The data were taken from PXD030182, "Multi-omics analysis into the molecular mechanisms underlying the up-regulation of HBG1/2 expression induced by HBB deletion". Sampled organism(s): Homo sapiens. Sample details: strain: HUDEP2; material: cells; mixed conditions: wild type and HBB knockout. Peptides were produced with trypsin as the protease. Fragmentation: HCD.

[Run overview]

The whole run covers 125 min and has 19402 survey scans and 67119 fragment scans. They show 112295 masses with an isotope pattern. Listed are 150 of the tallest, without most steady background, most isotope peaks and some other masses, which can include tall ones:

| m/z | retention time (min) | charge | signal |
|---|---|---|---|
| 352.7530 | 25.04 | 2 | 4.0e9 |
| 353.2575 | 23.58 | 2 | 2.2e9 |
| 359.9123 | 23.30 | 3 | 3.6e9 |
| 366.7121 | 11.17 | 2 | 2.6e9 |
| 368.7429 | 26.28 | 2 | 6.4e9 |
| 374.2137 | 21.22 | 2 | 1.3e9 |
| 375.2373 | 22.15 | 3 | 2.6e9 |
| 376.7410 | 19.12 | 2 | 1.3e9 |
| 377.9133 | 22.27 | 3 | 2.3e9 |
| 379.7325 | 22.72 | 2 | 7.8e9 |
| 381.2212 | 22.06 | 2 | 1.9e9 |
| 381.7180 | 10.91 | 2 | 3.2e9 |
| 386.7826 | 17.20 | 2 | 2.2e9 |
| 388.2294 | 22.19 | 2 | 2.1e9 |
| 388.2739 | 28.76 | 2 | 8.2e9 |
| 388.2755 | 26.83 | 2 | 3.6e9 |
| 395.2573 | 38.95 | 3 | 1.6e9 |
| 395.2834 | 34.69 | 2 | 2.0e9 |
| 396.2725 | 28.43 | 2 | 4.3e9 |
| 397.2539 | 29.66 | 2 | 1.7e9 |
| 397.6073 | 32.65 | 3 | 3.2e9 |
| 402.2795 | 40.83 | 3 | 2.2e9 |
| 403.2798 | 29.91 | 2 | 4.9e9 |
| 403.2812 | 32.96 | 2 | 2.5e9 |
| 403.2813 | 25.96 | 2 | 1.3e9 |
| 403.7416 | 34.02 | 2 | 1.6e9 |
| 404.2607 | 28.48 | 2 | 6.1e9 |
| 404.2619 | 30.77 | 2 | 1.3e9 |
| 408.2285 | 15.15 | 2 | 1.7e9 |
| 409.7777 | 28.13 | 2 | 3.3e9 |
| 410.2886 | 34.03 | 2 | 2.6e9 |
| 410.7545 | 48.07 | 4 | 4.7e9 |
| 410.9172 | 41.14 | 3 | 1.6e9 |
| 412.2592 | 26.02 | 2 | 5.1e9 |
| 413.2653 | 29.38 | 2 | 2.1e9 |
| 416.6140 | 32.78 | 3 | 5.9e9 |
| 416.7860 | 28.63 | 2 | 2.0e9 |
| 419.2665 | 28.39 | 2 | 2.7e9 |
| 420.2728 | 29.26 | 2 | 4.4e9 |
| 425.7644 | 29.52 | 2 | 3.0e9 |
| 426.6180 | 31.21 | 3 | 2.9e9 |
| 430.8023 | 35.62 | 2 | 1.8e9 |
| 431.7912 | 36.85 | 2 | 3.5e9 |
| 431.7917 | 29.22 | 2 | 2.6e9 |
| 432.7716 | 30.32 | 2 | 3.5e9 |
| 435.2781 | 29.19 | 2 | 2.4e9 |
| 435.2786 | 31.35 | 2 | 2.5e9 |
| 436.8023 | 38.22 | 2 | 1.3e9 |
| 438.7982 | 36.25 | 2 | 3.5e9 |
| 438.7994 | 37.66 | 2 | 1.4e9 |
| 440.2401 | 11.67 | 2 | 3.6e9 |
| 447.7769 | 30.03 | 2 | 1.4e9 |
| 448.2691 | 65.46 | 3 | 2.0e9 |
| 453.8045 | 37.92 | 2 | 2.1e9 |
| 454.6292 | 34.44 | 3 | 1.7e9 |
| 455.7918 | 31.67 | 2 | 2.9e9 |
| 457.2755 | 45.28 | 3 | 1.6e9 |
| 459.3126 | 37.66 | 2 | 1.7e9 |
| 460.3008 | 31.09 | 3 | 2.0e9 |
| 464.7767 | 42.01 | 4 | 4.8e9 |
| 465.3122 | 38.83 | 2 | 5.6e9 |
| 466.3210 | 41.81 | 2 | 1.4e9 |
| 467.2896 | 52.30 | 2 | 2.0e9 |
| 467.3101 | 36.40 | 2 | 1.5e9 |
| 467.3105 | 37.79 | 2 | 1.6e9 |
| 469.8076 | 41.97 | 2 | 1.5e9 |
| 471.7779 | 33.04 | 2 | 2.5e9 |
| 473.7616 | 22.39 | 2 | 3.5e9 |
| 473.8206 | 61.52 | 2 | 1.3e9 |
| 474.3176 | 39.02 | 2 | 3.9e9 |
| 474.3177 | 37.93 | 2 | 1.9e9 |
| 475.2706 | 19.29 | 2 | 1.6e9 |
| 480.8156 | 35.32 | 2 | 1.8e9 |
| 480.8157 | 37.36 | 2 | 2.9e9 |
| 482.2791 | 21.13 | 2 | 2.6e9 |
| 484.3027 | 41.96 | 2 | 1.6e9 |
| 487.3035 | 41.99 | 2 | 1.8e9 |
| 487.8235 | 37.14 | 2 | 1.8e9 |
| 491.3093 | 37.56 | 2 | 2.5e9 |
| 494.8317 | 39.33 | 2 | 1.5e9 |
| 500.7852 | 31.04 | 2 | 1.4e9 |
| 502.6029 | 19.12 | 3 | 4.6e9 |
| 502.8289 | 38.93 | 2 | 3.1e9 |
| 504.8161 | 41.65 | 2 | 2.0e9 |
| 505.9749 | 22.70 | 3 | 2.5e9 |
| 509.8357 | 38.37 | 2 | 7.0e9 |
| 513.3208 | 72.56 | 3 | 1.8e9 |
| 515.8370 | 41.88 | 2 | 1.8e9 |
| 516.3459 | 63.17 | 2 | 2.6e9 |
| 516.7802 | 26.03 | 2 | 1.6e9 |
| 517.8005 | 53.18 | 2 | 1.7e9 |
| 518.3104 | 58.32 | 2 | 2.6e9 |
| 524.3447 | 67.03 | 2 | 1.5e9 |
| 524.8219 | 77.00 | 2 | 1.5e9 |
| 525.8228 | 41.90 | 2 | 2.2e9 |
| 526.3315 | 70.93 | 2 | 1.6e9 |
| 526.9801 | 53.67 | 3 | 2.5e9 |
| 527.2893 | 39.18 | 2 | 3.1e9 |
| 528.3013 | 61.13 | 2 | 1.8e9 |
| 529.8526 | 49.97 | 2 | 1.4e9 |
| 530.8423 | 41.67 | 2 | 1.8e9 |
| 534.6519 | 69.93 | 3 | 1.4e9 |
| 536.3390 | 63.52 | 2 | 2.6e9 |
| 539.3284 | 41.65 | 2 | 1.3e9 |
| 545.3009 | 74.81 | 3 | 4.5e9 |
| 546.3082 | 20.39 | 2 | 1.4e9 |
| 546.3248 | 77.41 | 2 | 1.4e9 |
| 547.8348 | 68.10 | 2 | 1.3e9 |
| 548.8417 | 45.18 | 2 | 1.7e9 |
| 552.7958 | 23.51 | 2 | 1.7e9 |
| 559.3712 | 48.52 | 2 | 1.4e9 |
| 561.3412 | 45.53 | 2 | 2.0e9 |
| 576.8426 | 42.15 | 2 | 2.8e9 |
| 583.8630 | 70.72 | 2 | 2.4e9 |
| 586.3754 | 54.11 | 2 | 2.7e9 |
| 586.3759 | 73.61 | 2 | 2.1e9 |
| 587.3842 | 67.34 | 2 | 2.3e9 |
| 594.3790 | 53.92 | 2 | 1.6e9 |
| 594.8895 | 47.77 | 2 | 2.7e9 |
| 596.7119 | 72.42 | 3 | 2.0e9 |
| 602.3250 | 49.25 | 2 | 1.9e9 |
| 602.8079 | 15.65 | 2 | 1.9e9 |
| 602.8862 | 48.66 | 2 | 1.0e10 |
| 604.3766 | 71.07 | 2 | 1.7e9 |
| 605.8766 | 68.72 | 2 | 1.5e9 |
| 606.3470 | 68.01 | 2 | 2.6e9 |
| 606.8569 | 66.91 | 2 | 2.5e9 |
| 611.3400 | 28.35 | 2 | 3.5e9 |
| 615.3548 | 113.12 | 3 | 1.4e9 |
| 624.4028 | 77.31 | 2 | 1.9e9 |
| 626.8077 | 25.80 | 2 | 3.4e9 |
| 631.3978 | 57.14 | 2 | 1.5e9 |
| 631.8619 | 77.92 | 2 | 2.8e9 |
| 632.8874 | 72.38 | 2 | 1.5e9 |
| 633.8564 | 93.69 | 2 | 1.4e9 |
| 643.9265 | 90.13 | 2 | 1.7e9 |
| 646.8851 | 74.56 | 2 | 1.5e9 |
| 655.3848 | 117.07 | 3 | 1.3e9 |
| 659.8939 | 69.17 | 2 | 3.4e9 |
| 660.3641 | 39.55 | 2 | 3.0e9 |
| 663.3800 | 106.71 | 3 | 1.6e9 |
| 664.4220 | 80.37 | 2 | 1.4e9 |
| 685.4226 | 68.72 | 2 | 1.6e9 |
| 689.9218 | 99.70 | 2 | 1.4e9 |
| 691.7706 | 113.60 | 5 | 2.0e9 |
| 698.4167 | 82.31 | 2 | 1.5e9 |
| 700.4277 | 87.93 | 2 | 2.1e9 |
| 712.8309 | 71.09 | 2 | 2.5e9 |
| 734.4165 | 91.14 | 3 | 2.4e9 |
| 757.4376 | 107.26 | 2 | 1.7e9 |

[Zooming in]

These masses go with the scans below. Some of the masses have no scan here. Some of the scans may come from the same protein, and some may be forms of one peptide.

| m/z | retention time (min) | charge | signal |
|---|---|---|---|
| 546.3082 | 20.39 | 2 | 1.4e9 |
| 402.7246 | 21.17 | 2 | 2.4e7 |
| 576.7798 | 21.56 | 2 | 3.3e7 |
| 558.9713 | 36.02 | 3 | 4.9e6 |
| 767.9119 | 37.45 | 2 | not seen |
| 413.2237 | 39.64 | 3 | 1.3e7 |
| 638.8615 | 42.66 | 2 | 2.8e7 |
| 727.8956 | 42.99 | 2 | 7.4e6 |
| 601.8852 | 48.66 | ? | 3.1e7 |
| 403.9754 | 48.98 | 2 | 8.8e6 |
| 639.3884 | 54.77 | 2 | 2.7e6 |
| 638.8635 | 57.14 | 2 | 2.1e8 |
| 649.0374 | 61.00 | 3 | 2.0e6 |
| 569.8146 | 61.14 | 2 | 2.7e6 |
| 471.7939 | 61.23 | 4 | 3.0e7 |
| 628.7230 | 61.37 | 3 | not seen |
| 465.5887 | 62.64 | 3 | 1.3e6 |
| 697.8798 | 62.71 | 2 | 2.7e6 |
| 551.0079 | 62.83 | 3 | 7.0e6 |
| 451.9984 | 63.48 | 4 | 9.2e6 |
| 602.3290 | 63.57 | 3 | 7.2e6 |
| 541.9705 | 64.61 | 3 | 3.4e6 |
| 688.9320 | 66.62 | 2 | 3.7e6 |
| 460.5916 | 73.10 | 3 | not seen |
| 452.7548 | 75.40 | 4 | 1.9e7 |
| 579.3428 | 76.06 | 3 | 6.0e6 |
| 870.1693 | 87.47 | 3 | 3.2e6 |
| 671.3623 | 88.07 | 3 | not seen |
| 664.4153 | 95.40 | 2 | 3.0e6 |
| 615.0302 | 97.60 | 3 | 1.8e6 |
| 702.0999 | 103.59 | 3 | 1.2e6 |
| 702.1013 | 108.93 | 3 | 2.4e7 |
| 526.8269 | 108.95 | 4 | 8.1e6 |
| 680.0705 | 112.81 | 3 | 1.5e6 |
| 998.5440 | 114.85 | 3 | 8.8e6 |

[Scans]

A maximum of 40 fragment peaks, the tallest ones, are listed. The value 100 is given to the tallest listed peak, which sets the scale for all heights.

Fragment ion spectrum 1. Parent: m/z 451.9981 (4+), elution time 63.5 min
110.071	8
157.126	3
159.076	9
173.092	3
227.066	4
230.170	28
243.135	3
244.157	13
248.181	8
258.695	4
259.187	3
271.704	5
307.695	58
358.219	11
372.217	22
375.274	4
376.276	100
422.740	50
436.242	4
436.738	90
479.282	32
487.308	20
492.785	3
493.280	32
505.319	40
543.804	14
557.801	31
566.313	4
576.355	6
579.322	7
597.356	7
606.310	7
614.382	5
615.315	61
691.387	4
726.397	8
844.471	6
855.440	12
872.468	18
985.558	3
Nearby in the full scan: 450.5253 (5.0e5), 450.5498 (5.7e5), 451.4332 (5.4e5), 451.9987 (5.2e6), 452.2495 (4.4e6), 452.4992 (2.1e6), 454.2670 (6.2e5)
Possible peptides:
  (tmt)-RLDEELEDAEK(tmt) | 0.99
From: 26S proteasome non-ATPase regulatory subunit 6 (PSMD6, Q15008)
Interpreted peaks:
376.276 → y1
505.319 → y2
576.355 → y3
691.387 → y4
614.382 → b3
307.695 → b3 2+
372.217 → b4 2+
872.468 → b5
436.738 → b5 2+
985.558 → b6
493.280 → b6 2+
557.801 → b7 2+
615.315 → b8 2+
487.308 → y2-H2O
244.157 → y2-H2O 2+
597.356 → b3-NH3
726.397 → b4-NH3
855.440 → b5-NH3
606.310 → b8-H2O 2+
844.471 → a5
243.135 → internal-EL
230.170 → tag ion

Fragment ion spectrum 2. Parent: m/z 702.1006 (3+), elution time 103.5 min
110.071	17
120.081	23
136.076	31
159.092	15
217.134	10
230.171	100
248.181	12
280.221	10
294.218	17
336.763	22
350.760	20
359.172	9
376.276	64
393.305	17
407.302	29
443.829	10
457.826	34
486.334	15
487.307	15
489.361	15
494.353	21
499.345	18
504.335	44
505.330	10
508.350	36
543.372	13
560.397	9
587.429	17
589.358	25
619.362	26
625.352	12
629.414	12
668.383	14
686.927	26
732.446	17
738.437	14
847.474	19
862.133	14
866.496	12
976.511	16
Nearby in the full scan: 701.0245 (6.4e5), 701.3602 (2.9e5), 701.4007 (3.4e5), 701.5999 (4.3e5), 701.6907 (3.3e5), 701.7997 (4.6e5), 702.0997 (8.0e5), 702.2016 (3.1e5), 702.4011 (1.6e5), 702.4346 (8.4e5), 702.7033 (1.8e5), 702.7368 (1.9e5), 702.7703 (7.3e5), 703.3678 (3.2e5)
Possible peptides:
  (tmt)-K(tmt)ILTTIEDLDQK(tmt) | 0.99
From: Structural maintenance of chromosomes protein 2 (SMC2, O95347)
Interpreted peaks:
376.276 → y1
504.335 → y2
619.362 → y3
732.446 → y4
847.474 → y5
976.511 → y6
587.429 → b1
294.218 → b1 2+
350.760 → b2 2+
407.302 → b3 2+
457.826 → b4 2+
508.350 → b5 2+
629.414 → b7 2+
686.927 → b8 2+
487.307 → y2-NH3
499.345 → b5-H2O 2+
230.171 → tag ion

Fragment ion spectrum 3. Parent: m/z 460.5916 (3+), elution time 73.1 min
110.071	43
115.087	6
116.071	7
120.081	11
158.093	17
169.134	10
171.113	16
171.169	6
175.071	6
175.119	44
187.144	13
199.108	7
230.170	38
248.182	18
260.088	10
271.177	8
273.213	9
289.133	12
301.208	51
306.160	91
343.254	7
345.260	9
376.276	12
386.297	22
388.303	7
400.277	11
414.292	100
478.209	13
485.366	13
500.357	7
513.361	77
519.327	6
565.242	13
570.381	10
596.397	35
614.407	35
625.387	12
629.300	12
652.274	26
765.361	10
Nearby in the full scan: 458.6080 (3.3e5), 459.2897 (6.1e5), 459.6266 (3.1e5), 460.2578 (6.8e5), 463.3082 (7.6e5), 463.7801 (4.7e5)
Possible peptides:
  (tmt)-ALVTLSSGDMR with an M+1 precursor | 0.99
From: Replication factor C subunit 5 (RFC5, P40937)
Interpreted peaks:
175.119 → y1
306.160 → y2
478.209 → y4
565.242 → y5
652.274 → y6
765.361 → y7
301.208 → b1
414.292 → b2
513.361 → b3
614.407 → b4
158.093 → y1-NH3
289.133 → y2-NH3
596.397 → b4-H2O
273.213 → a1
386.297 → a2
485.366 → a3
175.071 → internal-SS
260.088 → internal-SGD
230.170 → tag ion

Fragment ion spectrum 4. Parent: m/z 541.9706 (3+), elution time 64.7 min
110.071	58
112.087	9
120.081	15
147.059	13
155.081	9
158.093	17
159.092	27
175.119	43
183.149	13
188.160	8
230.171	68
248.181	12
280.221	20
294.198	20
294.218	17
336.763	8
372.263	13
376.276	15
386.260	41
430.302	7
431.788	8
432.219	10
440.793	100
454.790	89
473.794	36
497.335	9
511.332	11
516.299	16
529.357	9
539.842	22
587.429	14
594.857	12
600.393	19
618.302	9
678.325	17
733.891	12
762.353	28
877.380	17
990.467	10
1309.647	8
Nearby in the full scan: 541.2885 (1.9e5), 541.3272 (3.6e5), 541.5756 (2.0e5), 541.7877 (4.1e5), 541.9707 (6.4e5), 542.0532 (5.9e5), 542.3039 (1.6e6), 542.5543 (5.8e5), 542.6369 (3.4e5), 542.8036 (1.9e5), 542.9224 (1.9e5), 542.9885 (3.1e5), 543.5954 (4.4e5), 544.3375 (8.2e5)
Possible peptides:
  [+229.1629]-K[+229.1629]LMDLEC[+71.0371]SR | 0.90
From: Exocyst complex component 3 (EXOC3, O60645)
Interpreted peaks:
175.119 → y1
678.325 → y5
587.429 → b1
294.218 → b1 2+
473.794 → b4 2+
594.857 → b6 2+
158.093 → y1-NH3
112.087 → Imm-R-NH3
230.171 → tag ion

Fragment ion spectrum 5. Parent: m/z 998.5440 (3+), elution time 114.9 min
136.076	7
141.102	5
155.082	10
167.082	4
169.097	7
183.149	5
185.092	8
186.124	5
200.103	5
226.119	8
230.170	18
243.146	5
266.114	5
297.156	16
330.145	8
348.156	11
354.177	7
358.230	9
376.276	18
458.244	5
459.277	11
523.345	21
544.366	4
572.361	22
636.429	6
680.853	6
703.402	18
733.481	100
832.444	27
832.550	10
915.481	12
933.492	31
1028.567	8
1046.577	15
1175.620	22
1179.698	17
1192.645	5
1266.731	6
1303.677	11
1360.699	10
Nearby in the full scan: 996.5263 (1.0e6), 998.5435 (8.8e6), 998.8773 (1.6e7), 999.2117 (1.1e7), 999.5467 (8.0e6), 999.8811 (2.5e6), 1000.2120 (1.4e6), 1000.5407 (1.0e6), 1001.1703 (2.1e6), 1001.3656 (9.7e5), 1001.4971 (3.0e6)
Possible peptides:
  (tmt)-QTIMETLEQGPAQASPSYVPLFK(tmt) | 0.99
From: Exocyst complex component 3 (EXOC3, O60645)
Interpreted peaks:
376.276 → y1
523.345 → y2
636.429 → y3
733.481 → y4
832.550 → y5
1179.698 → y8
1266.731 → y9
358.230 → b1
459.277 → b2
572.361 → b3
703.402 → b4
832.444 → b5
933.492 → b6
1046.577 → b7
1175.620 → b8
1303.677 → b9
1360.699 → b10
915.481 → b6-H2O
1028.567 → b7-H2O
544.366 → a3
141.102 → internal-PA-CO
155.082 → internal-GP
167.082 → internal-SP-H2O
169.097 → internal-PA
185.092 → internal-SP
200.103 → internal-AQ
226.119 → internal-GPA
297.156 → internal-PAQ
330.145 → internal-PSY-H2O
348.156 → internal-PSY
354.177 → internal-QGPA
136.076 → Imm-Y
230.170 → tag ion

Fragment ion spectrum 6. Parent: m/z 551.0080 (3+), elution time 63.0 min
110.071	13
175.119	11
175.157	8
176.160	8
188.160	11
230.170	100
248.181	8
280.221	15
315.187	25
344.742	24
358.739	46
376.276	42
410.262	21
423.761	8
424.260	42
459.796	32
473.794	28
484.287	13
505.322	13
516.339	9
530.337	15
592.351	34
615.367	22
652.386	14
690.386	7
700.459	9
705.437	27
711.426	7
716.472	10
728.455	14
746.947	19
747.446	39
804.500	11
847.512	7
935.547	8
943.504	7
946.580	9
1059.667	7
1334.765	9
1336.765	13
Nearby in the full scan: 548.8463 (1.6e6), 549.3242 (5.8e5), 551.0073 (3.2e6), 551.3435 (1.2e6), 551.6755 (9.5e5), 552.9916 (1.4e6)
Possible peptides:
  (tmt)-K(tmt)EMVLSEK(tmt) | 0.99
From: Dolichyl-diphosphooligosaccharide--protein glycosyltransferase subunit MAGT1 (MAGT1, Q9H0U3)
Interpreted peaks:
376.276 → y1
505.322 → y2
592.351 → y3
705.437 → y4
804.500 → y5
935.547 → y6
716.472 → b2
358.739 → b2 2+
847.512 → b3
424.260 → b3 2+
946.580 → b4
473.794 → b4 2+
1059.667 → b5
530.337 → b5 2+
230.170 → tag ion

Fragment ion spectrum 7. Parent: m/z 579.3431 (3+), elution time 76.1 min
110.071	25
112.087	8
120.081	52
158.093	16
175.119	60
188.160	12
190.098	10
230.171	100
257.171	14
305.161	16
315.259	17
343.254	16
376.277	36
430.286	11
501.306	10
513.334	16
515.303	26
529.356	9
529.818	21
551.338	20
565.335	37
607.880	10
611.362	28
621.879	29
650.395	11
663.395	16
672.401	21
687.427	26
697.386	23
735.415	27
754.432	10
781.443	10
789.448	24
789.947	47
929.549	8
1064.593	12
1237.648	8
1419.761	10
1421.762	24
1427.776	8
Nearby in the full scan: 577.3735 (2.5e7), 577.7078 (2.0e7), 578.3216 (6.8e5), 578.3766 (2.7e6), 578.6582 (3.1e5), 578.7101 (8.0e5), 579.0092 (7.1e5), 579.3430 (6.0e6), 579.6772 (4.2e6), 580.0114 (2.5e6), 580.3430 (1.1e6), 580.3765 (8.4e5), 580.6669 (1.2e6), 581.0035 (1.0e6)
Possible peptides:
  (tmt)-IGDK(tmt)EGALTAFR | 0.99
From: 26S proteasome non-ATPase regulatory subunit 6 (PSMD6, Q15008)
Interpreted peaks:
175.119 → y1
735.415 → y7
611.362 → y9 2+
697.386 → y11 2+
343.254 → b1
515.303 → b3
501.306 → b5 2+
529.818 → b6 2+
565.335 → b7 2+
621.879 → b8 2+
672.401 → b9 2+
158.093 → y1-NH3
305.161 → y2-NH3
663.395 → b9-H2O 2+
315.259 → a1
112.087 → Imm-R-NH3
120.081 → Imm-F
230.171 → tag ion

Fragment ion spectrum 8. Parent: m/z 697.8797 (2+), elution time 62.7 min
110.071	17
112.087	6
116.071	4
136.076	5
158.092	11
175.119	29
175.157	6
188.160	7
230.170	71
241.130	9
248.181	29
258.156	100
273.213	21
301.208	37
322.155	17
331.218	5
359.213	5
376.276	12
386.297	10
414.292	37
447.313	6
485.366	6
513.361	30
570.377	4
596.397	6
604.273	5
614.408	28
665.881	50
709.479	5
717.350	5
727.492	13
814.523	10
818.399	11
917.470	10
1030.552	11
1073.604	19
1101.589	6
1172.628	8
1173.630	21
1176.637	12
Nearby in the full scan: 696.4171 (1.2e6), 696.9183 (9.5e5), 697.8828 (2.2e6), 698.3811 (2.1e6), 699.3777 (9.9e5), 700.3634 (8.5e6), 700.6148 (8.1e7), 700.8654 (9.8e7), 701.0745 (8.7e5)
Possible peptides:
  (tmt)-ALVTLSSGDM(ox)R | 0.99
From: Replication factor C subunit 5 (RFC5, P40937)
Interpreted peaks:
175.119 → y1
322.155 → y2
301.208 → b1
414.292 → b2
513.361 → b3
614.408 → b4
727.492 → b5
814.523 → b6
1073.604 → b9
158.092 → y1-NH3
258.156 → y2-CH4SO
604.273 → y6-CH4SO
717.350 → y7-CH4SO
818.399 → y8-CH4SO
917.470 → y9-CH4SO
1030.552 → y10-CH4SO
596.397 → b4-H2O
709.479 → b5-H2O
273.213 → a1
386.297 → a2
485.366 → a3
665.881 → p-CH4SO 2+
112.087 → Imm-R-NH3
230.170 → tag ion

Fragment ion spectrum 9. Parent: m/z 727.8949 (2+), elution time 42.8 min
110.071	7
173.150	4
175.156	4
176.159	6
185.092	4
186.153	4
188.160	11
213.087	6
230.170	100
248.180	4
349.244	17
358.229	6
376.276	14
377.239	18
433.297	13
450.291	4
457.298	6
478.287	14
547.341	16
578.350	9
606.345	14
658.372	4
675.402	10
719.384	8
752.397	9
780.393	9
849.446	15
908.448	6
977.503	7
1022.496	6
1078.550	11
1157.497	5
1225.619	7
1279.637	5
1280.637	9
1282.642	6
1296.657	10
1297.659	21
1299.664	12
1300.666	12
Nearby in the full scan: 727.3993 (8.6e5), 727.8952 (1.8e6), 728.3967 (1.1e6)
Possible peptides:
  [+229.1629]-FTQC[+71.0371]QNGK[+229.1629] | 0.90
From: Structural maintenance of chromosomes protein 2 (SMC2, O95347)
Interpreted peaks:
376.276 → y1
433.297 → y2
547.341 → y3
675.402 → y4
849.446 → y5
977.503 → y6
1078.550 → y7
377.239 → b1
478.287 → b2
606.345 → b3
780.393 → b4
908.448 → b5
1022.496 → b6
658.372 → y4-NH3
349.244 → a1
450.291 → a2
578.350 → a3
752.397 → a4
719.384 → p-NH3 2+
230.170 → tag ion

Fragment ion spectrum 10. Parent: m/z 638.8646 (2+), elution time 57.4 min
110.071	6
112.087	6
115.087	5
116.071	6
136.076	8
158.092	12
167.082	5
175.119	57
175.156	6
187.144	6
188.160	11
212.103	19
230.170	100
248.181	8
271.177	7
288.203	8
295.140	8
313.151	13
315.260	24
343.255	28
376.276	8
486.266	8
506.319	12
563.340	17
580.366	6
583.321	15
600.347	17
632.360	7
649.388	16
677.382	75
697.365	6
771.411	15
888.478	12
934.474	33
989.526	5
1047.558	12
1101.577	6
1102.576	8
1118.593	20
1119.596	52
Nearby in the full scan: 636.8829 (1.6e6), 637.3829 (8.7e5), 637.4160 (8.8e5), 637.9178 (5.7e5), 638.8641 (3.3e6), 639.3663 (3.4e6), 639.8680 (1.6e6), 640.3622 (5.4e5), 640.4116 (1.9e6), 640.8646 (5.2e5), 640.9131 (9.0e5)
Possible peptides:
  (tmt)-LYGNPNTLR | 0.99
From: Tubulin-specific chaperone C (TBCC, Q15814)
Interpreted peaks:
175.119 → y1
288.203 → y2
600.347 → y5
771.411 → y7
934.474 → y8
343.255 → b1
506.319 → b2
563.340 → b3
677.382 → b4
888.478 → b6
989.526 → b7
158.092 → y1-NH3
271.177 → y2-NH3
486.266 → y4-NH3
583.321 → y5-NH3
697.365 → y6-NH3
315.260 → a1
649.388 → a4
212.103 → internal-NP
295.140 → internal-PNT-H2O
313.151 → internal-PNT
112.087 → Imm-R-NH3
136.076 → Imm-Y
230.170 → tag ion

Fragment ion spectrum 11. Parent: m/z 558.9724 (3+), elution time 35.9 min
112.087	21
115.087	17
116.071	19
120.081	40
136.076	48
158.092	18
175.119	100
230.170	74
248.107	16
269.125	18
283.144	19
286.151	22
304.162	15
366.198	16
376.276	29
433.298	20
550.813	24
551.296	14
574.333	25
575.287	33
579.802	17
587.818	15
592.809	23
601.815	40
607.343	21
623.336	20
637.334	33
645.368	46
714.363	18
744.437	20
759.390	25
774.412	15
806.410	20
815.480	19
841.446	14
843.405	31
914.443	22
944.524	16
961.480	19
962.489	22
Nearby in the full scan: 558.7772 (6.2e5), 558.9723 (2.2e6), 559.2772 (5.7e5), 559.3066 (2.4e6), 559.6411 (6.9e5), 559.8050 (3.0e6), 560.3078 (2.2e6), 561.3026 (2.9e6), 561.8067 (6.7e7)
Possible peptides:
  (tmt)-ETDREAVATAVQR | 0.99
From: Exocyst complex component 3 (EXOC3, O60645)
Interpreted peaks:
175.119 → y1
574.333 → y5
645.368 → y6
744.437 → y7
815.480 → y8
944.524 → y9
550.813 → y10 2+
575.287 → b3
366.198 → b4 2+
551.296 → b8 2+
601.815 → b9 2+
637.334 → b10 2+
158.092 → y1-NH3
286.151 → y2-NH3
714.363 → b4-NH3
843.405 → b5-NH3
914.443 → b6-NH3
592.809 → b9-H2O 2+
112.087 → Imm-R-NH3
230.170 → tag ion

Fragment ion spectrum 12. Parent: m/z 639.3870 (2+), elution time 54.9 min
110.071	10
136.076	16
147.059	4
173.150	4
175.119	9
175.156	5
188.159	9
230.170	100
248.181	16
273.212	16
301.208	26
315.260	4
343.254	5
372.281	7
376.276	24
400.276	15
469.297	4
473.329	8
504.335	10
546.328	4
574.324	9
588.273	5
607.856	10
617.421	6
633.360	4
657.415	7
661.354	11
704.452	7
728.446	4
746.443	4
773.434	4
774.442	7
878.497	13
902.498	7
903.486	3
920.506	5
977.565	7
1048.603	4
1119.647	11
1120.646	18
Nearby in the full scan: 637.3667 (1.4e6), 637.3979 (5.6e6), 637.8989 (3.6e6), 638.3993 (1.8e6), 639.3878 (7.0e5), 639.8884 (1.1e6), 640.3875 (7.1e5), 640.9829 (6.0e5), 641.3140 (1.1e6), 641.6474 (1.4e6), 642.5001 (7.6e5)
Possible peptides:
  [+229.1629]-AVC[+71.0371]SLQK[+229.1629] | 0.90
From: Protein TASOR 2 (TASOR2, Q5VWN6)
Interpreted peaks:
376.276 → y1
504.335 → y2
617.421 → y3
704.452 → y4
878.497 → y5
977.565 → y6
301.208 → b1
400.276 → b2
574.324 → b3
661.354 → b4
774.442 → b5
902.498 → b6
273.212 → a1
372.281 → a2
546.328 → a3
633.360 → a4
746.443 → a5
230.170 → tag ion

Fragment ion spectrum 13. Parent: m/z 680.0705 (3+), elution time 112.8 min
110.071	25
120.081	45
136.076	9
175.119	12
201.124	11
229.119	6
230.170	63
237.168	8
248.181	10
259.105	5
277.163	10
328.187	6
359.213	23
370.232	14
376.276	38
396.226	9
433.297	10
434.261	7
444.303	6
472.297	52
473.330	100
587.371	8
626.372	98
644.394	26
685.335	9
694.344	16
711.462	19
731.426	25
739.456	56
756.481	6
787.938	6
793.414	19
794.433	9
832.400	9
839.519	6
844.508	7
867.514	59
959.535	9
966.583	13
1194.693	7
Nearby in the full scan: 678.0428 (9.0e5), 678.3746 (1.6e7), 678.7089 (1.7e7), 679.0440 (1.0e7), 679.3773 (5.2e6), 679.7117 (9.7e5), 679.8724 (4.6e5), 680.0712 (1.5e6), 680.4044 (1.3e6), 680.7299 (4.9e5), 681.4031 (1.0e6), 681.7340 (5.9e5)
Possible peptides:
  (tmt)-ELPGLQVLDLSGNPK(tmt) | 0.99
From: Tsukushi (TSKU, Q8WUA8)
Interpreted peaks:
376.276 → y1
473.330 → y2
237.168 → y2 2+
587.371 → y3
644.394 → y4
731.426 → y5
844.508 → y6
959.535 → y7
359.213 → b1
472.297 → b2
626.372 → b4
739.456 → b5
867.514 → b6
966.583 → b7
1194.693 → b9
444.303 → a2
711.462 → a5
839.519 → a6
201.124 → internal-LS
229.119 → internal-LD
259.105 → internal-SGN
328.187 → internal-VLD
396.226 → internal-PGLQ
230.170 → tag ion

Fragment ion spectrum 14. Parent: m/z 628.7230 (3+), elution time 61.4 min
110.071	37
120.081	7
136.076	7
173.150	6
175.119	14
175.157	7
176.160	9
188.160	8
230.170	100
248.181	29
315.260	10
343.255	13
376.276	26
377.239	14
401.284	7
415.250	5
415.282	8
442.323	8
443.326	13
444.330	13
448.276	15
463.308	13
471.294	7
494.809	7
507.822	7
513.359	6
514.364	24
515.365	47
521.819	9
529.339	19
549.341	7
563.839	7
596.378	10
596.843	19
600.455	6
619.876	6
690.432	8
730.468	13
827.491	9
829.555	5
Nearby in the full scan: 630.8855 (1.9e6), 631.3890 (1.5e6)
Possible peptides:
  (tmt)-IK(tmt)ELDHNISK(tmt) | 0.99
From: Structural maintenance of chromosomes protein 2 (SMC2, O95347)
Interpreted peaks:
376.276 → y1
463.308 → y2
690.432 → y4
827.491 → y5
343.255 → b1
829.555 → b3
415.282 → b3 2+
529.339 → b5 2+
315.260 → a1
110.071 → Imm-H
230.170 → tag ion

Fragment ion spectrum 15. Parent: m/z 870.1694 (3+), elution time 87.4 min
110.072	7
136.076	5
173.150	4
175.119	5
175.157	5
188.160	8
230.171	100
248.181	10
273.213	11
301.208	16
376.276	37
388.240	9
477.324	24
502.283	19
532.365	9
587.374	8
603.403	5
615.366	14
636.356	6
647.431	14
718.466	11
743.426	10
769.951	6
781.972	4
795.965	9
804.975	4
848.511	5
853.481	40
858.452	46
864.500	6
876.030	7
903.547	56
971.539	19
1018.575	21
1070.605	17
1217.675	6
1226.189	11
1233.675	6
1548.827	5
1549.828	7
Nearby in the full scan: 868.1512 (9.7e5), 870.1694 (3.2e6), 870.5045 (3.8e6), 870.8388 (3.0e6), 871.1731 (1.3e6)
Possible peptides:
  (tmt)-ASNLQDLVYK(tmt)N(deam)GQAGITK(tmt) | 0.99
From: Structural maintenance of chromosomes protein 2 (SMC2, O95347)
Interpreted peaks:
376.276 → y1
477.324 → y2
647.431 → y4
718.466 → y5
903.547 → y7
1018.575 → y8
769.951 → y10 2+
876.030 → y12 2+
301.208 → b1
388.240 → b2
502.283 → b3
615.366 → b4
743.426 → b5
858.452 → b6
971.539 → b7
1070.605 → b8
1233.675 → b9
795.965 → b10 2+
853.481 → b11 2+
273.213 → a1
587.374 → a4
864.500 → p-NH3 3+
636.356 → internal-YK(tmt)N(deam)
136.076 → Imm-Y
230.171 → tag ion

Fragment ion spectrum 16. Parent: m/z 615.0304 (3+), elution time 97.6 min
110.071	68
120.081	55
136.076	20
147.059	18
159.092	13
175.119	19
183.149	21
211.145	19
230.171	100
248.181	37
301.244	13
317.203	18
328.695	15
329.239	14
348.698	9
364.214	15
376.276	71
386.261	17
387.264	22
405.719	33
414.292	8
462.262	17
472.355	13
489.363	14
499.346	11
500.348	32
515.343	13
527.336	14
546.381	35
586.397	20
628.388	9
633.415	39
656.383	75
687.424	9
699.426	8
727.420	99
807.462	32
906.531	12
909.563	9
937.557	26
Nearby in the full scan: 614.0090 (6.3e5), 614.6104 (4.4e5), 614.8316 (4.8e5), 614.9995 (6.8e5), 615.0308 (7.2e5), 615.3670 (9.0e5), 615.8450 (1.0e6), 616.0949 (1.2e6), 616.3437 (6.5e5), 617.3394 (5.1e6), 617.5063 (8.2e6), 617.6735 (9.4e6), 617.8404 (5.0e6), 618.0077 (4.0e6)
Possible peptides:
  [+229.1629]-SPLEAPLVC[+71.0371]SGLK[+229.1629] | 0.90
From: Sentrin-specific protease 5 (SENP5, Q96HI0)
Interpreted peaks:
376.276 → y1
489.363 → y2
546.381 → y3
633.415 → y4
807.462 → y5
906.531 → y6
317.203 → b1
527.336 → b3
656.383 → b4
727.420 → b5
937.557 → b7
386.261 → a2
499.346 → a3
628.388 → a4
699.426 → a5
909.563 → a7
183.149 → internal-PL-CO
211.145 → internal-PL
230.171 → tag ion

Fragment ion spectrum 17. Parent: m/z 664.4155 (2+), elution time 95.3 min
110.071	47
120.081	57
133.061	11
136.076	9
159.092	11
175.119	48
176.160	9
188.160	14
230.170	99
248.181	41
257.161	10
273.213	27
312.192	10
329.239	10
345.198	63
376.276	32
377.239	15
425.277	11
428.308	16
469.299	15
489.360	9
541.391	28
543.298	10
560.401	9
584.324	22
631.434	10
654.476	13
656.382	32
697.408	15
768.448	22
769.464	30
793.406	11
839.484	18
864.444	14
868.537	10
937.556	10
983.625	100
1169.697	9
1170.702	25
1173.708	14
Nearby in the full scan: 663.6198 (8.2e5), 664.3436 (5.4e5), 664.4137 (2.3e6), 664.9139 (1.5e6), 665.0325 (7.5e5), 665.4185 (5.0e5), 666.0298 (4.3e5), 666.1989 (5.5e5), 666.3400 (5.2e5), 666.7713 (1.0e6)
Possible peptides:
  (tmt)-DPTLLVSVVR | 0.90
From: Exocyst complex component 3 (EXOC3, O60645)
Interpreted peaks:
175.119 → y1
983.625 → y9
345.198 → b1
543.298 → b3
656.382 → b4
769.464 → b5
868.537 → b6
257.161 → y2-NH3
937.556 → b7-H2O
312.192 → internal-PTL
425.277 → internal-PTLL
230.170 → tag ion

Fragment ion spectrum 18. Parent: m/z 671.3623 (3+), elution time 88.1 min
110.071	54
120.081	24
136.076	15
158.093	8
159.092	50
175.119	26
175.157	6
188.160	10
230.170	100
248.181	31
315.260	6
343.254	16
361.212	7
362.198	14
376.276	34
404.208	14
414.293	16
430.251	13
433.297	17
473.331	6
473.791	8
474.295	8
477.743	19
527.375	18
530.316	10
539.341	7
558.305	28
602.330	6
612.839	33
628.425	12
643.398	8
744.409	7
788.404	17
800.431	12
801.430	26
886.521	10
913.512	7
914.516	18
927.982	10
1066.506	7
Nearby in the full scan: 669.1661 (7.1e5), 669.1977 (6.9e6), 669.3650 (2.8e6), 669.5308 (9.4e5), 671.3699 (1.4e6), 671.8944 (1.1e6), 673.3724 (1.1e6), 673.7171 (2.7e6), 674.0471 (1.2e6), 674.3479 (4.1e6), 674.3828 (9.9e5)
Possible peptides:
  (tmt)-MLK(tmt)DYDWINAER | 0.99
From: Structural maintenance of chromosomes protein 2 (SMC2, O95347)
Interpreted peaks:
175.119 → y1
602.330 → y5
788.404 → y6
1066.506 → y8
361.212 → b1
474.295 → b2
473.791 → b4 2+
612.839 → b6 2+
158.093 → y1-NH3
136.076 → Imm-Y
159.092 → Imm-W
230.170 → tag ion

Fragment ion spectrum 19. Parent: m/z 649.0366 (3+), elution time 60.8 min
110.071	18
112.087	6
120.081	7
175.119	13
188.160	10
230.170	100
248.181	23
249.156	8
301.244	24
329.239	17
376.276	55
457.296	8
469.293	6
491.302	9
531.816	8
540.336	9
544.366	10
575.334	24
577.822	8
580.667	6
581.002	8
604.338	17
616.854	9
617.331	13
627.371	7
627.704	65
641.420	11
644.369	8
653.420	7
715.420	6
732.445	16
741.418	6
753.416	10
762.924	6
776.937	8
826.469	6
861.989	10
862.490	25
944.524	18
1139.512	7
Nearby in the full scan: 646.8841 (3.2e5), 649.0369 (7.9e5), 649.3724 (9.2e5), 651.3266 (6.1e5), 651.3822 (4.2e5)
Possible peptides:
  (tmt)-VAGM(ox)LQRPDQLDK(tmt) | 0.99
From: Exocyst complex component 3 (EXOC3, O60645)
Interpreted peaks:
376.276 → y1
491.302 → y2
732.445 → y4
944.524 → y6
329.239 → b1
457.296 → b3
604.338 → b4
715.420 → y4-NH3
540.336 → b4-CH4SO
653.420 → b5-CH4SO
301.244 → a1
627.704 → p-CH4SO 3+
112.087 → Imm-R-NH3
230.170 → tag ion

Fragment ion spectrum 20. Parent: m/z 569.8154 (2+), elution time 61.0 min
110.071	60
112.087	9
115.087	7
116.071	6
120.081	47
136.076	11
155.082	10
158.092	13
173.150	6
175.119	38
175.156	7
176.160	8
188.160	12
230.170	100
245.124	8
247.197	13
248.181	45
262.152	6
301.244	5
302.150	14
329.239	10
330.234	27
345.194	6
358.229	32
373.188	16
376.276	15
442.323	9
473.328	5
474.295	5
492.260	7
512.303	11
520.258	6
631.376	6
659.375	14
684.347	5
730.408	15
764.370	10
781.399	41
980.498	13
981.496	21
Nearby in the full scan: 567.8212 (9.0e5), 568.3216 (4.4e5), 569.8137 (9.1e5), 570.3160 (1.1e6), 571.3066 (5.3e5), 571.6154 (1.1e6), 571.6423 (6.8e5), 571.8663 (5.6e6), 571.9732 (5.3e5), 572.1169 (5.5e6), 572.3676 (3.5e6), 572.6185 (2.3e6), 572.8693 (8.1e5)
Possible peptides:
  (tmt)-QPGFAFSR | 0.99
From: Polycomb protein SUZ12 (SUZ12, Q15022)
Interpreted peaks:
175.119 → y1
262.152 → y2
684.347 → y6
781.399 → y7
358.229 → b1
512.303 → b3
659.375 → b4
730.408 → b5
158.092 → y1-NH3
245.124 → y2-NH3
764.370 → y7-NH3
330.234 → a1
631.376 → a4
302.150 → internal-PGF
373.188 → internal-PGFA
520.258 → internal-PGFAF
112.087 → Imm-R-NH3
120.081 → Imm-F
230.170 → tag ion

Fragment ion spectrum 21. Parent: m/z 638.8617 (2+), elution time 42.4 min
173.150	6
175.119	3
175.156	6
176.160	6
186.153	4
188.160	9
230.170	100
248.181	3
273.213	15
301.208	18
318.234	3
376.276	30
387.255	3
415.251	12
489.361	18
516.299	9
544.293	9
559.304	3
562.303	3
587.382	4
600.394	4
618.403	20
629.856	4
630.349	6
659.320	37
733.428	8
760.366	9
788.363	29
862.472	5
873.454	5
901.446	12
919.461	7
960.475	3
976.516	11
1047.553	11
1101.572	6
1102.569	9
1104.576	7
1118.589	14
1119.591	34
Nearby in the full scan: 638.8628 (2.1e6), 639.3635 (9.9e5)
Possible peptides:
  (tmt)-ANEDELK(tmt) | 0.85
  (tmt)-ANEDEIK(tmt) | 0.10
Mass alone cannot separate the I and L versions.
From: 26S proteasome non-ATPase regulatory subunit 6 (PSMD6, Q15008) (or a close relative)
Interpreted peaks (best match):
376.276 → y1
489.361 → y2
618.403 → y3
733.428 → y4
862.472 → y5
976.516 → y6
301.208 → b1
415.251 → b2
544.293 → b3
659.320 → b4
788.363 → b5
901.446 → b6
600.394 → y3-H2O
273.213 → a1
387.255 → a2
516.299 → a3
760.366 → a5
873.454 → a6
629.856 → p-H2O 2+
630.349 → p-NH3 2+
230.170 → tag ion

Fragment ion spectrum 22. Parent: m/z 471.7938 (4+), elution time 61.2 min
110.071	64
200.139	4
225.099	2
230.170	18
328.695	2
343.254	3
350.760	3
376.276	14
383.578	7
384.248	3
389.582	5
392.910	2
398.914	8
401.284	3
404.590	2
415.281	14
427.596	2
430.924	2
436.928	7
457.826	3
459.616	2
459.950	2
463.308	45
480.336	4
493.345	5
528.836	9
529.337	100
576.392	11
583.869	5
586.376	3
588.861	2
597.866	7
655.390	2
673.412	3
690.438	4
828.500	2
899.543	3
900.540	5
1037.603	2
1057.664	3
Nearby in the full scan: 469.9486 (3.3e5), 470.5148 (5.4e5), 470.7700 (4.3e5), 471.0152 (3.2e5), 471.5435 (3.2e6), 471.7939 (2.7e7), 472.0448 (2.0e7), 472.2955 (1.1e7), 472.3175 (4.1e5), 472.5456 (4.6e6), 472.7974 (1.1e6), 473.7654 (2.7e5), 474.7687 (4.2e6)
The same neutral mass as scan 14, in a different charge state and at about the same time. Recurring here: scan 14's b1, b3 2+, b5 2+, y1, y2 and y4.
Possible peptides:
  (tmt)-IK(tmt)ELDHNISK(tmt) | 0.99
From: Structural maintenance of chromosomes protein 2 (SMC2, O95347)
Interpreted peaks:
376.276 → y1
463.308 → y2
576.392 → y3
690.438 → y4
343.254 → b1
350.760 → b2 2+
415.281 → b3 2+
1057.664 → b5
529.337 → b5 2+
597.866 → b6 2+
398.914 → b6 3+
436.928 → b7 3+
673.412 → y4-NH3
1037.603 → y7-H2O
588.861 → b6-H2O 2+
110.071 → Imm-H
230.170 → tag ion

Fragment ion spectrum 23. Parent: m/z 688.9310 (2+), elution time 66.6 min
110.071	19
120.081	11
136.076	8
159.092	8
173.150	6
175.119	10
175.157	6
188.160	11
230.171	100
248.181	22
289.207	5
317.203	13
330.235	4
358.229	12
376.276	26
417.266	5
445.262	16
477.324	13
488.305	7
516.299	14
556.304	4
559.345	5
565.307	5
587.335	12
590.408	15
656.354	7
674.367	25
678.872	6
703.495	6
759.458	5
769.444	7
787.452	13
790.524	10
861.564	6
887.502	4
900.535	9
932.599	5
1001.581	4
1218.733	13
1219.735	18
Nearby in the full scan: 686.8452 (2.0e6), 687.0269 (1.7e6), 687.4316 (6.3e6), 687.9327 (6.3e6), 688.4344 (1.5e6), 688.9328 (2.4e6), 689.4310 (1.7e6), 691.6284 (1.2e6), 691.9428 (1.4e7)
Possible peptides:
  (tmt)-SQAASILTK(tmt) | 0.99
From: Structural maintenance of chromosomes protein 2 (SMC2, O95347)
Interpreted peaks:
376.276 → y1
477.324 → y2
590.408 → y3
703.495 → y4
790.524 → y5
861.564 → y6
932.599 → y7
317.203 → b1
445.262 → b2
516.299 → b3
587.335 → b4
674.367 → b5
787.452 → b6
900.535 → b7
1001.581 → b8
656.354 → b5-H2O
769.444 → b6-H2O
289.207 → a1
417.266 → a2
488.305 → a3
559.345 → a4
759.458 → a6
230.171 → tag ion

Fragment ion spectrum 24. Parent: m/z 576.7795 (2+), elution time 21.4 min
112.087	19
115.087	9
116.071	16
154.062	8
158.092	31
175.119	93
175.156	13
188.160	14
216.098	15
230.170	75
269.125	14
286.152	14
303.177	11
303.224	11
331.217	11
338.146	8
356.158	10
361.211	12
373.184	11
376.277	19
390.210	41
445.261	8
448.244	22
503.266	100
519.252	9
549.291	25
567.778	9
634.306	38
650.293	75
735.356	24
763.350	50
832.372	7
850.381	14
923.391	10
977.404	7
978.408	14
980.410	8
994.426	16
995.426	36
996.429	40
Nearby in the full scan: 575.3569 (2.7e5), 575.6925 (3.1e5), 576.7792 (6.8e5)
Possible peptides:
  (tmt)-TGDMESQR | 0.99
From: Tubulin-specific chaperone C (TBCC, Q15814)
Interpreted peaks:
175.119 → y1
303.177 → y2
390.210 → y3
519.252 → y4
650.293 → y5
331.217 → b1
503.266 → b3
634.306 → b4
763.350 → b5
850.381 → b6
158.092 → y1-NH3
286.152 → y2-NH3
373.184 → y3-NH3
832.372 → b6-H2O
303.224 → a1
735.356 → a5
567.778 → p-H2O 2+
216.098 → internal-SQ
112.087 → Imm-R-NH3
230.170 → tag ion

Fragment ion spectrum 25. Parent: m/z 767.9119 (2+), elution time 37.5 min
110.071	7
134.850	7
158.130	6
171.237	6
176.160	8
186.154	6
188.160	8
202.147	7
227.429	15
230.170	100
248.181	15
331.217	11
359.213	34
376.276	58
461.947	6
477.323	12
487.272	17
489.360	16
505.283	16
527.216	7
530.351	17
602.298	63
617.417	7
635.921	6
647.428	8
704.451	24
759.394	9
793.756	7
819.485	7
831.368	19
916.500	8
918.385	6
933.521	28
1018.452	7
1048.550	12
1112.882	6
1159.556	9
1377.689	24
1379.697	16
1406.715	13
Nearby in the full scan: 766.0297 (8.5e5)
Possible peptides:
  (tmt)-EQN(deam)NDSQLK(tmt) | 0.99
From: Structural maintenance of chromosomes protein 2 (SMC2, O95347)
Interpreted peaks:
376.276 → y1
489.360 → y2
617.417 → y3
704.451 → y4
819.485 → y5
933.521 → y6
1048.550 → y7
359.213 → b1
487.272 → b2
602.298 → b3
831.368 → b5
916.500 → y6-NH3
331.217 → a1
759.394 → p-NH3 2+
230.170 → tag ion

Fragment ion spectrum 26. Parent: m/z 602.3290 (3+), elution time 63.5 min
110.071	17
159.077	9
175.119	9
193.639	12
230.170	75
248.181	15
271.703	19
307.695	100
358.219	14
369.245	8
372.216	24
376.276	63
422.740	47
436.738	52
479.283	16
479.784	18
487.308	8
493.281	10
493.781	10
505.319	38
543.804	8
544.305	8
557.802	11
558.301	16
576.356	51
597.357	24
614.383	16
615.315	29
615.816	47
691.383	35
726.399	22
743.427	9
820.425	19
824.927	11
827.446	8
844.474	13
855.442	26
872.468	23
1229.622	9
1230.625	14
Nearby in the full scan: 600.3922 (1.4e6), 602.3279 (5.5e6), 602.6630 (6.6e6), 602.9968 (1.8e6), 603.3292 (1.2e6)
The same neutral mass as scan 1, at another charge and at about the same time. Recurring here: scan 1's b5 2+, b6 2+, b7 2+, b8 2+, y1, y2, y3 and y4.
Possible peptides:
  (tmt)-RLDEELEDAEK(tmt) | 0.99
From: 26S proteasome non-ATPase regulatory subunit 6 (PSMD6, Q15008)
Interpreted peaks:
376.276 → y1
505.319 → y2
576.356 → y3
691.383 → y4
820.425 → y5
193.639 → b1 2+
614.383 → b3
307.695 → b3 2+
743.427 → b4
372.216 → b4 2+
872.468 → b5
436.738 → b5 2+
493.281 → b6 2+
557.802 → b7 2+
1229.622 → b8
615.315 → b8 2+
487.308 → y2-H2O
597.357 → b3-NH3
726.399 → b4-NH3
855.442 → b5-NH3
844.474 → a5
230.170 → tag ion
493.781 → b6 2+ iso1

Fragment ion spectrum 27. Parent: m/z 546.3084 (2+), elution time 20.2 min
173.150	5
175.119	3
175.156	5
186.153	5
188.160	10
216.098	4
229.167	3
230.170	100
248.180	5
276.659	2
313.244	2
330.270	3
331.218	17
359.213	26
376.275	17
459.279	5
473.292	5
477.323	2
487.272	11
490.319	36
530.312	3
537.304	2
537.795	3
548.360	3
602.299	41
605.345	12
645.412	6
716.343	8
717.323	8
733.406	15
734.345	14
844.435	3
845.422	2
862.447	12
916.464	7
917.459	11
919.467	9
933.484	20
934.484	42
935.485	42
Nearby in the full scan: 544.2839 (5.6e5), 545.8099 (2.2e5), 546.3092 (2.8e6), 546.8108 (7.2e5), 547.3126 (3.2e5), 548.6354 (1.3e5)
Possible peptides: not identified

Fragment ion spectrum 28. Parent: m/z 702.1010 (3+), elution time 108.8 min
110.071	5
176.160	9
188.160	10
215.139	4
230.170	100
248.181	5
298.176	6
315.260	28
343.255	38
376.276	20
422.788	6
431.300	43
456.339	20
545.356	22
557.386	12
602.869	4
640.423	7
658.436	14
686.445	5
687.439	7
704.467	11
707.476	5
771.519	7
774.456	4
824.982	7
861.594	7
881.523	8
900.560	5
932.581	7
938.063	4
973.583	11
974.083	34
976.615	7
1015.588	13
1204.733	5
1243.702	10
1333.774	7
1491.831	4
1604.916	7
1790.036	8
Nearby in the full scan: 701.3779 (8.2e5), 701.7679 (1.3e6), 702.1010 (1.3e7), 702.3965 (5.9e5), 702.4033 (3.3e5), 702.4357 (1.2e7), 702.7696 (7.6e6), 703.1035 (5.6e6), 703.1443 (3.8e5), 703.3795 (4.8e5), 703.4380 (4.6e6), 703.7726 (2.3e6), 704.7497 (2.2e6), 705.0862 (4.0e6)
Possible peptides:
  (tmt)-ILTTIEDLDQK(tmt)K(tmt) | 0.99
From: Structural maintenance of chromosomes protein 2 (SMC2, O95347)
Interpreted peaks:
376.276 → y1
861.594 → y3
431.300 → y3 2+
976.615 → y4
545.356 → y5 2+
1204.733 → y6
602.869 → y6 2+
1333.774 → y7
774.456 → y9 2+
824.982 → y10 2+
881.523 → y11 2+
343.255 → b1
456.339 → b2
557.386 → b3
658.436 → b4
771.519 → b5
900.560 → b6
1015.588 → b7
1243.702 → b9
422.788 → y3-NH3 2+
640.423 → b4-H2O
315.260 → a1
215.139 → internal-LT
230.170 → tag ion

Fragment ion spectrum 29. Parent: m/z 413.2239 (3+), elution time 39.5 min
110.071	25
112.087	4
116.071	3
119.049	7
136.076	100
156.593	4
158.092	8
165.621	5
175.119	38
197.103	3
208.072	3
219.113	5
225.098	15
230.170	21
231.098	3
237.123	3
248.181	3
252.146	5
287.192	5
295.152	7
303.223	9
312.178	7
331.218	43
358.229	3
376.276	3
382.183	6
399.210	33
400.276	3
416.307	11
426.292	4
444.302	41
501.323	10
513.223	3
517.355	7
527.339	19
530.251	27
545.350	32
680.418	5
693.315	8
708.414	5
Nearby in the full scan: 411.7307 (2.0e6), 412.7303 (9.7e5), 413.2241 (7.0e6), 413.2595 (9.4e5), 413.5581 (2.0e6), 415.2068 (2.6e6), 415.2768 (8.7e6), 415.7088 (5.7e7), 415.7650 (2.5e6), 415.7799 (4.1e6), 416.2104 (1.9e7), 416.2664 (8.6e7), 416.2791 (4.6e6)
Possible peptides:
  (tmt)-TLTYMSHR | 0.99
From: Polycomb protein SUZ12 (SUZ12, Q15022)
Interpreted peaks:
175.119 → y1
312.178 → y2
156.593 → y2 2+
399.210 → y3
530.251 → y4
693.315 → y5
331.218 → b1
444.302 → b2
545.350 → b3
708.414 → b4
158.092 → y1-NH3
295.152 → y2-NH3
382.183 → y3-NH3
513.223 → y4-NH3
426.292 → b2-H2O
527.339 → b3-H2O
303.223 → a1
416.307 → a2
517.355 → a3
680.418 → a4
197.103 → internal-SH-CO
225.098 → internal-SH
110.071 → Imm-H
112.087 → Imm-R-NH3
136.076 → Imm-Y
230.170 → tag ion

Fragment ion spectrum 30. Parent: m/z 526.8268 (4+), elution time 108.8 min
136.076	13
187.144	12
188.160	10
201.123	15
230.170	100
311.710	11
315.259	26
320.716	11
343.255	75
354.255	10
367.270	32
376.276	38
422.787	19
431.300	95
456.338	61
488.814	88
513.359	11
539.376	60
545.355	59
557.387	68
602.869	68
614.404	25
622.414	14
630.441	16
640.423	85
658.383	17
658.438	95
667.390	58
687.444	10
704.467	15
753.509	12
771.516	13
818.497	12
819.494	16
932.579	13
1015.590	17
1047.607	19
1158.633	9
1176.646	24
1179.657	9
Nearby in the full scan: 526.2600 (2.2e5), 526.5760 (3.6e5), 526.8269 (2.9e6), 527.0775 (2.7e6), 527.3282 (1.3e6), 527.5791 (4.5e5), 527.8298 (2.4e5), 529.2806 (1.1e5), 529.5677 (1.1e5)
Same neutral mass as scan 28, in a different charge state and at about the same time. The peaks in common include that scan's b3, b4, b5, b7, y1, y3 2+, y5 2+ and y6 2+.
Possible peptides:
  (tmt)-ILTTIEDLDQK(tmt)K(tmt) | 0.99
From: Structural maintenance of chromosomes protein 2 (SMC2, O95347)
Interpreted peaks:
376.276 → y1
367.270 → y2 2+
431.300 → y3 2+
488.814 → y4 2+
545.355 → y5 2+
602.869 → y6 2+
667.390 → y7 2+
343.255 → b1
456.338 → b2
557.387 → b3
658.438 → b4
771.516 → b5
1015.590 → b7
422.787 → y3-NH3 2+
658.383 → y7-H2O 2+
539.376 → b3-H2O
640.423 → b4-H2O
753.509 → b5-H2O
315.259 → a1
630.441 → a4
230.170 → tag ion

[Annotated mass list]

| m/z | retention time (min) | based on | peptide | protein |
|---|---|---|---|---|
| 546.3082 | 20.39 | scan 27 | unknown | - |
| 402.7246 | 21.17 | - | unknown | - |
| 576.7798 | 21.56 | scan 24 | (tmt)-TGDMESQR | TBCC |
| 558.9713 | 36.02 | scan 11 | (tmt)-ETDREAVATAVQR | EXOC3 |
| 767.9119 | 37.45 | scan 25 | (tmt)-EQN(deam)NDSQLK(tmt) | SMC2 |
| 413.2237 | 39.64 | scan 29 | (tmt)-TLTYMSHR | SUZ12 |
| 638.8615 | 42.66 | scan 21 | (tmt)-ANEDELK(tmt) | PSMD6 (or a close relative) |
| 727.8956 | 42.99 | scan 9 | [+229.1629]-FTQC[+71.0371]QNGK[+229.1629] | SMC2 |
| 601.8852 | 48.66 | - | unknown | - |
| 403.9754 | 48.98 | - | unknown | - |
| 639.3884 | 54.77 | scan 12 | [+229.1629]-AVC[+71.0371]SLQK[+229.1629] | TASOR2 |
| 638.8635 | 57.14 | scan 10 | (tmt)-LYGNPNTLR | TBCC |
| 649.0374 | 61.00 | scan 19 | (tmt)-VAGM(ox)LQRPDQLDK(tmt) | EXOC3 |
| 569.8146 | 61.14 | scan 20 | (tmt)-QPGFAFSR | SUZ12 |
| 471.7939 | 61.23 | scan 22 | (tmt)-IK(tmt)ELDHNISK(tmt) | SMC2 |
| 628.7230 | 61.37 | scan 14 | (tmt)-IK(tmt)ELDHNISK(tmt) | SMC2 |
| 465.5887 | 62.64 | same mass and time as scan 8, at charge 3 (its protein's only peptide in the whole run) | (tmt)-ALVTLSSGDM(ox)R | RFC5 (rests on one peptide) |
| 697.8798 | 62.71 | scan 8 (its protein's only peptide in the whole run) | (tmt)-ALVTLSSGDM(ox)R | RFC5 (rests on one peptide) |
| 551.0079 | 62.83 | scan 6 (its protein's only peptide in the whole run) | (tmt)-K(tmt)EMVLSEK(tmt) | MAGT1 (rests on one peptide) |
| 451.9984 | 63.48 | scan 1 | (tmt)-RLDEELEDAEK(tmt) | PSMD6 |
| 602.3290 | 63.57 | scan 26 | (tmt)-RLDEELEDAEK(tmt) | PSMD6 |
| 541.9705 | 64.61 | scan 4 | [+229.1629]-K[+229.1629]LMDLEC[+71.0371]SR | EXOC3 |
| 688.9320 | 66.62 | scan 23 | (tmt)-SQAASILTK(tmt) | SMC2 |
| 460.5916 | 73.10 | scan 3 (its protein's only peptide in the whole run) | (tmt)-ALVTLSSGDMR with an M+1 precursor | RFC5 (rests on one peptide) |
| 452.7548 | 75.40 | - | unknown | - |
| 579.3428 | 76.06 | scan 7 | (tmt)-IGDK(tmt)EGALTAFR | PSMD6 |
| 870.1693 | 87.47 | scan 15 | (tmt)-ASNLQDLVYK(tmt)N(deam)GQAGITK(tmt) | SMC2 |
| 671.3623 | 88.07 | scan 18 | (tmt)-MLK(tmt)DYDWINAER | SMC2 |
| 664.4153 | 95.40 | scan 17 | (tmt)-DPTLLVSVVR | EXOC3 |
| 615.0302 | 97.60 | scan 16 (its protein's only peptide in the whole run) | [+229.1629]-SPLEAPLVC[+71.0371]SGLK[+229.1629] | SENP5 (rests on one peptide) |
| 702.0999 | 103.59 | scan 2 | (tmt)-K(tmt)ILTTIEDLDQK(tmt) | SMC2 |
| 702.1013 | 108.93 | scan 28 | (tmt)-ILTTIEDLDQK(tmt)K(tmt) | SMC2 |
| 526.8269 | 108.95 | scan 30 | (tmt)-ILTTIEDLDQK(tmt)K(tmt) | SMC2 |
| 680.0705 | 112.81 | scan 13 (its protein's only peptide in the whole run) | (tmt)-ELPGLQVLDLSGNPK(tmt) | TSKU (rests on one peptide) |
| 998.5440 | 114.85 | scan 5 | (tmt)-QTIMETLEQGPAQASPSYVPLFK(tmt) | EXOC3 |

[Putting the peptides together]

- Scans 1, 7, 21 and 26: 3 peptides of 26S proteasome non-ATPase regulatory subunit 6 (PSMD6, Q15008). These scans cover residues 76-93 and 114-125 of its 389 residues. 1 of the peptides could also come from a close relative.
- Scans 2, 9, 14, 15, 18, 22, 23, 25, 28 and 30: 8 peptides of Structural maintenance of chromosomes protein 2 (SMC2, O95347). These scans cover residues 59-76, 669-677, 901-919, 934-945, 1014-1026 and 1171-1178 of its 1197 residues.
- Scans 4, 5, 11, 17 and 19: 5 peptides of Exocyst complex component 3 (EXOC3, O60645). These scans cover residues 3-28, 144-152, 205-214 and 709-731 of its 745 residues.
- Scans 10 and 24: 2 peptides of Tubulin-specific chaperone C (TBCC, Q15814). These scans cover residues 13-20 and 218-226 of its 346 residues.
- Scans 20 and 29: 2 peptides of Polycomb protein SUZ12 (SUZ12, Q15022). These scans cover residues 114-121 and 509-516 of its 739 residues.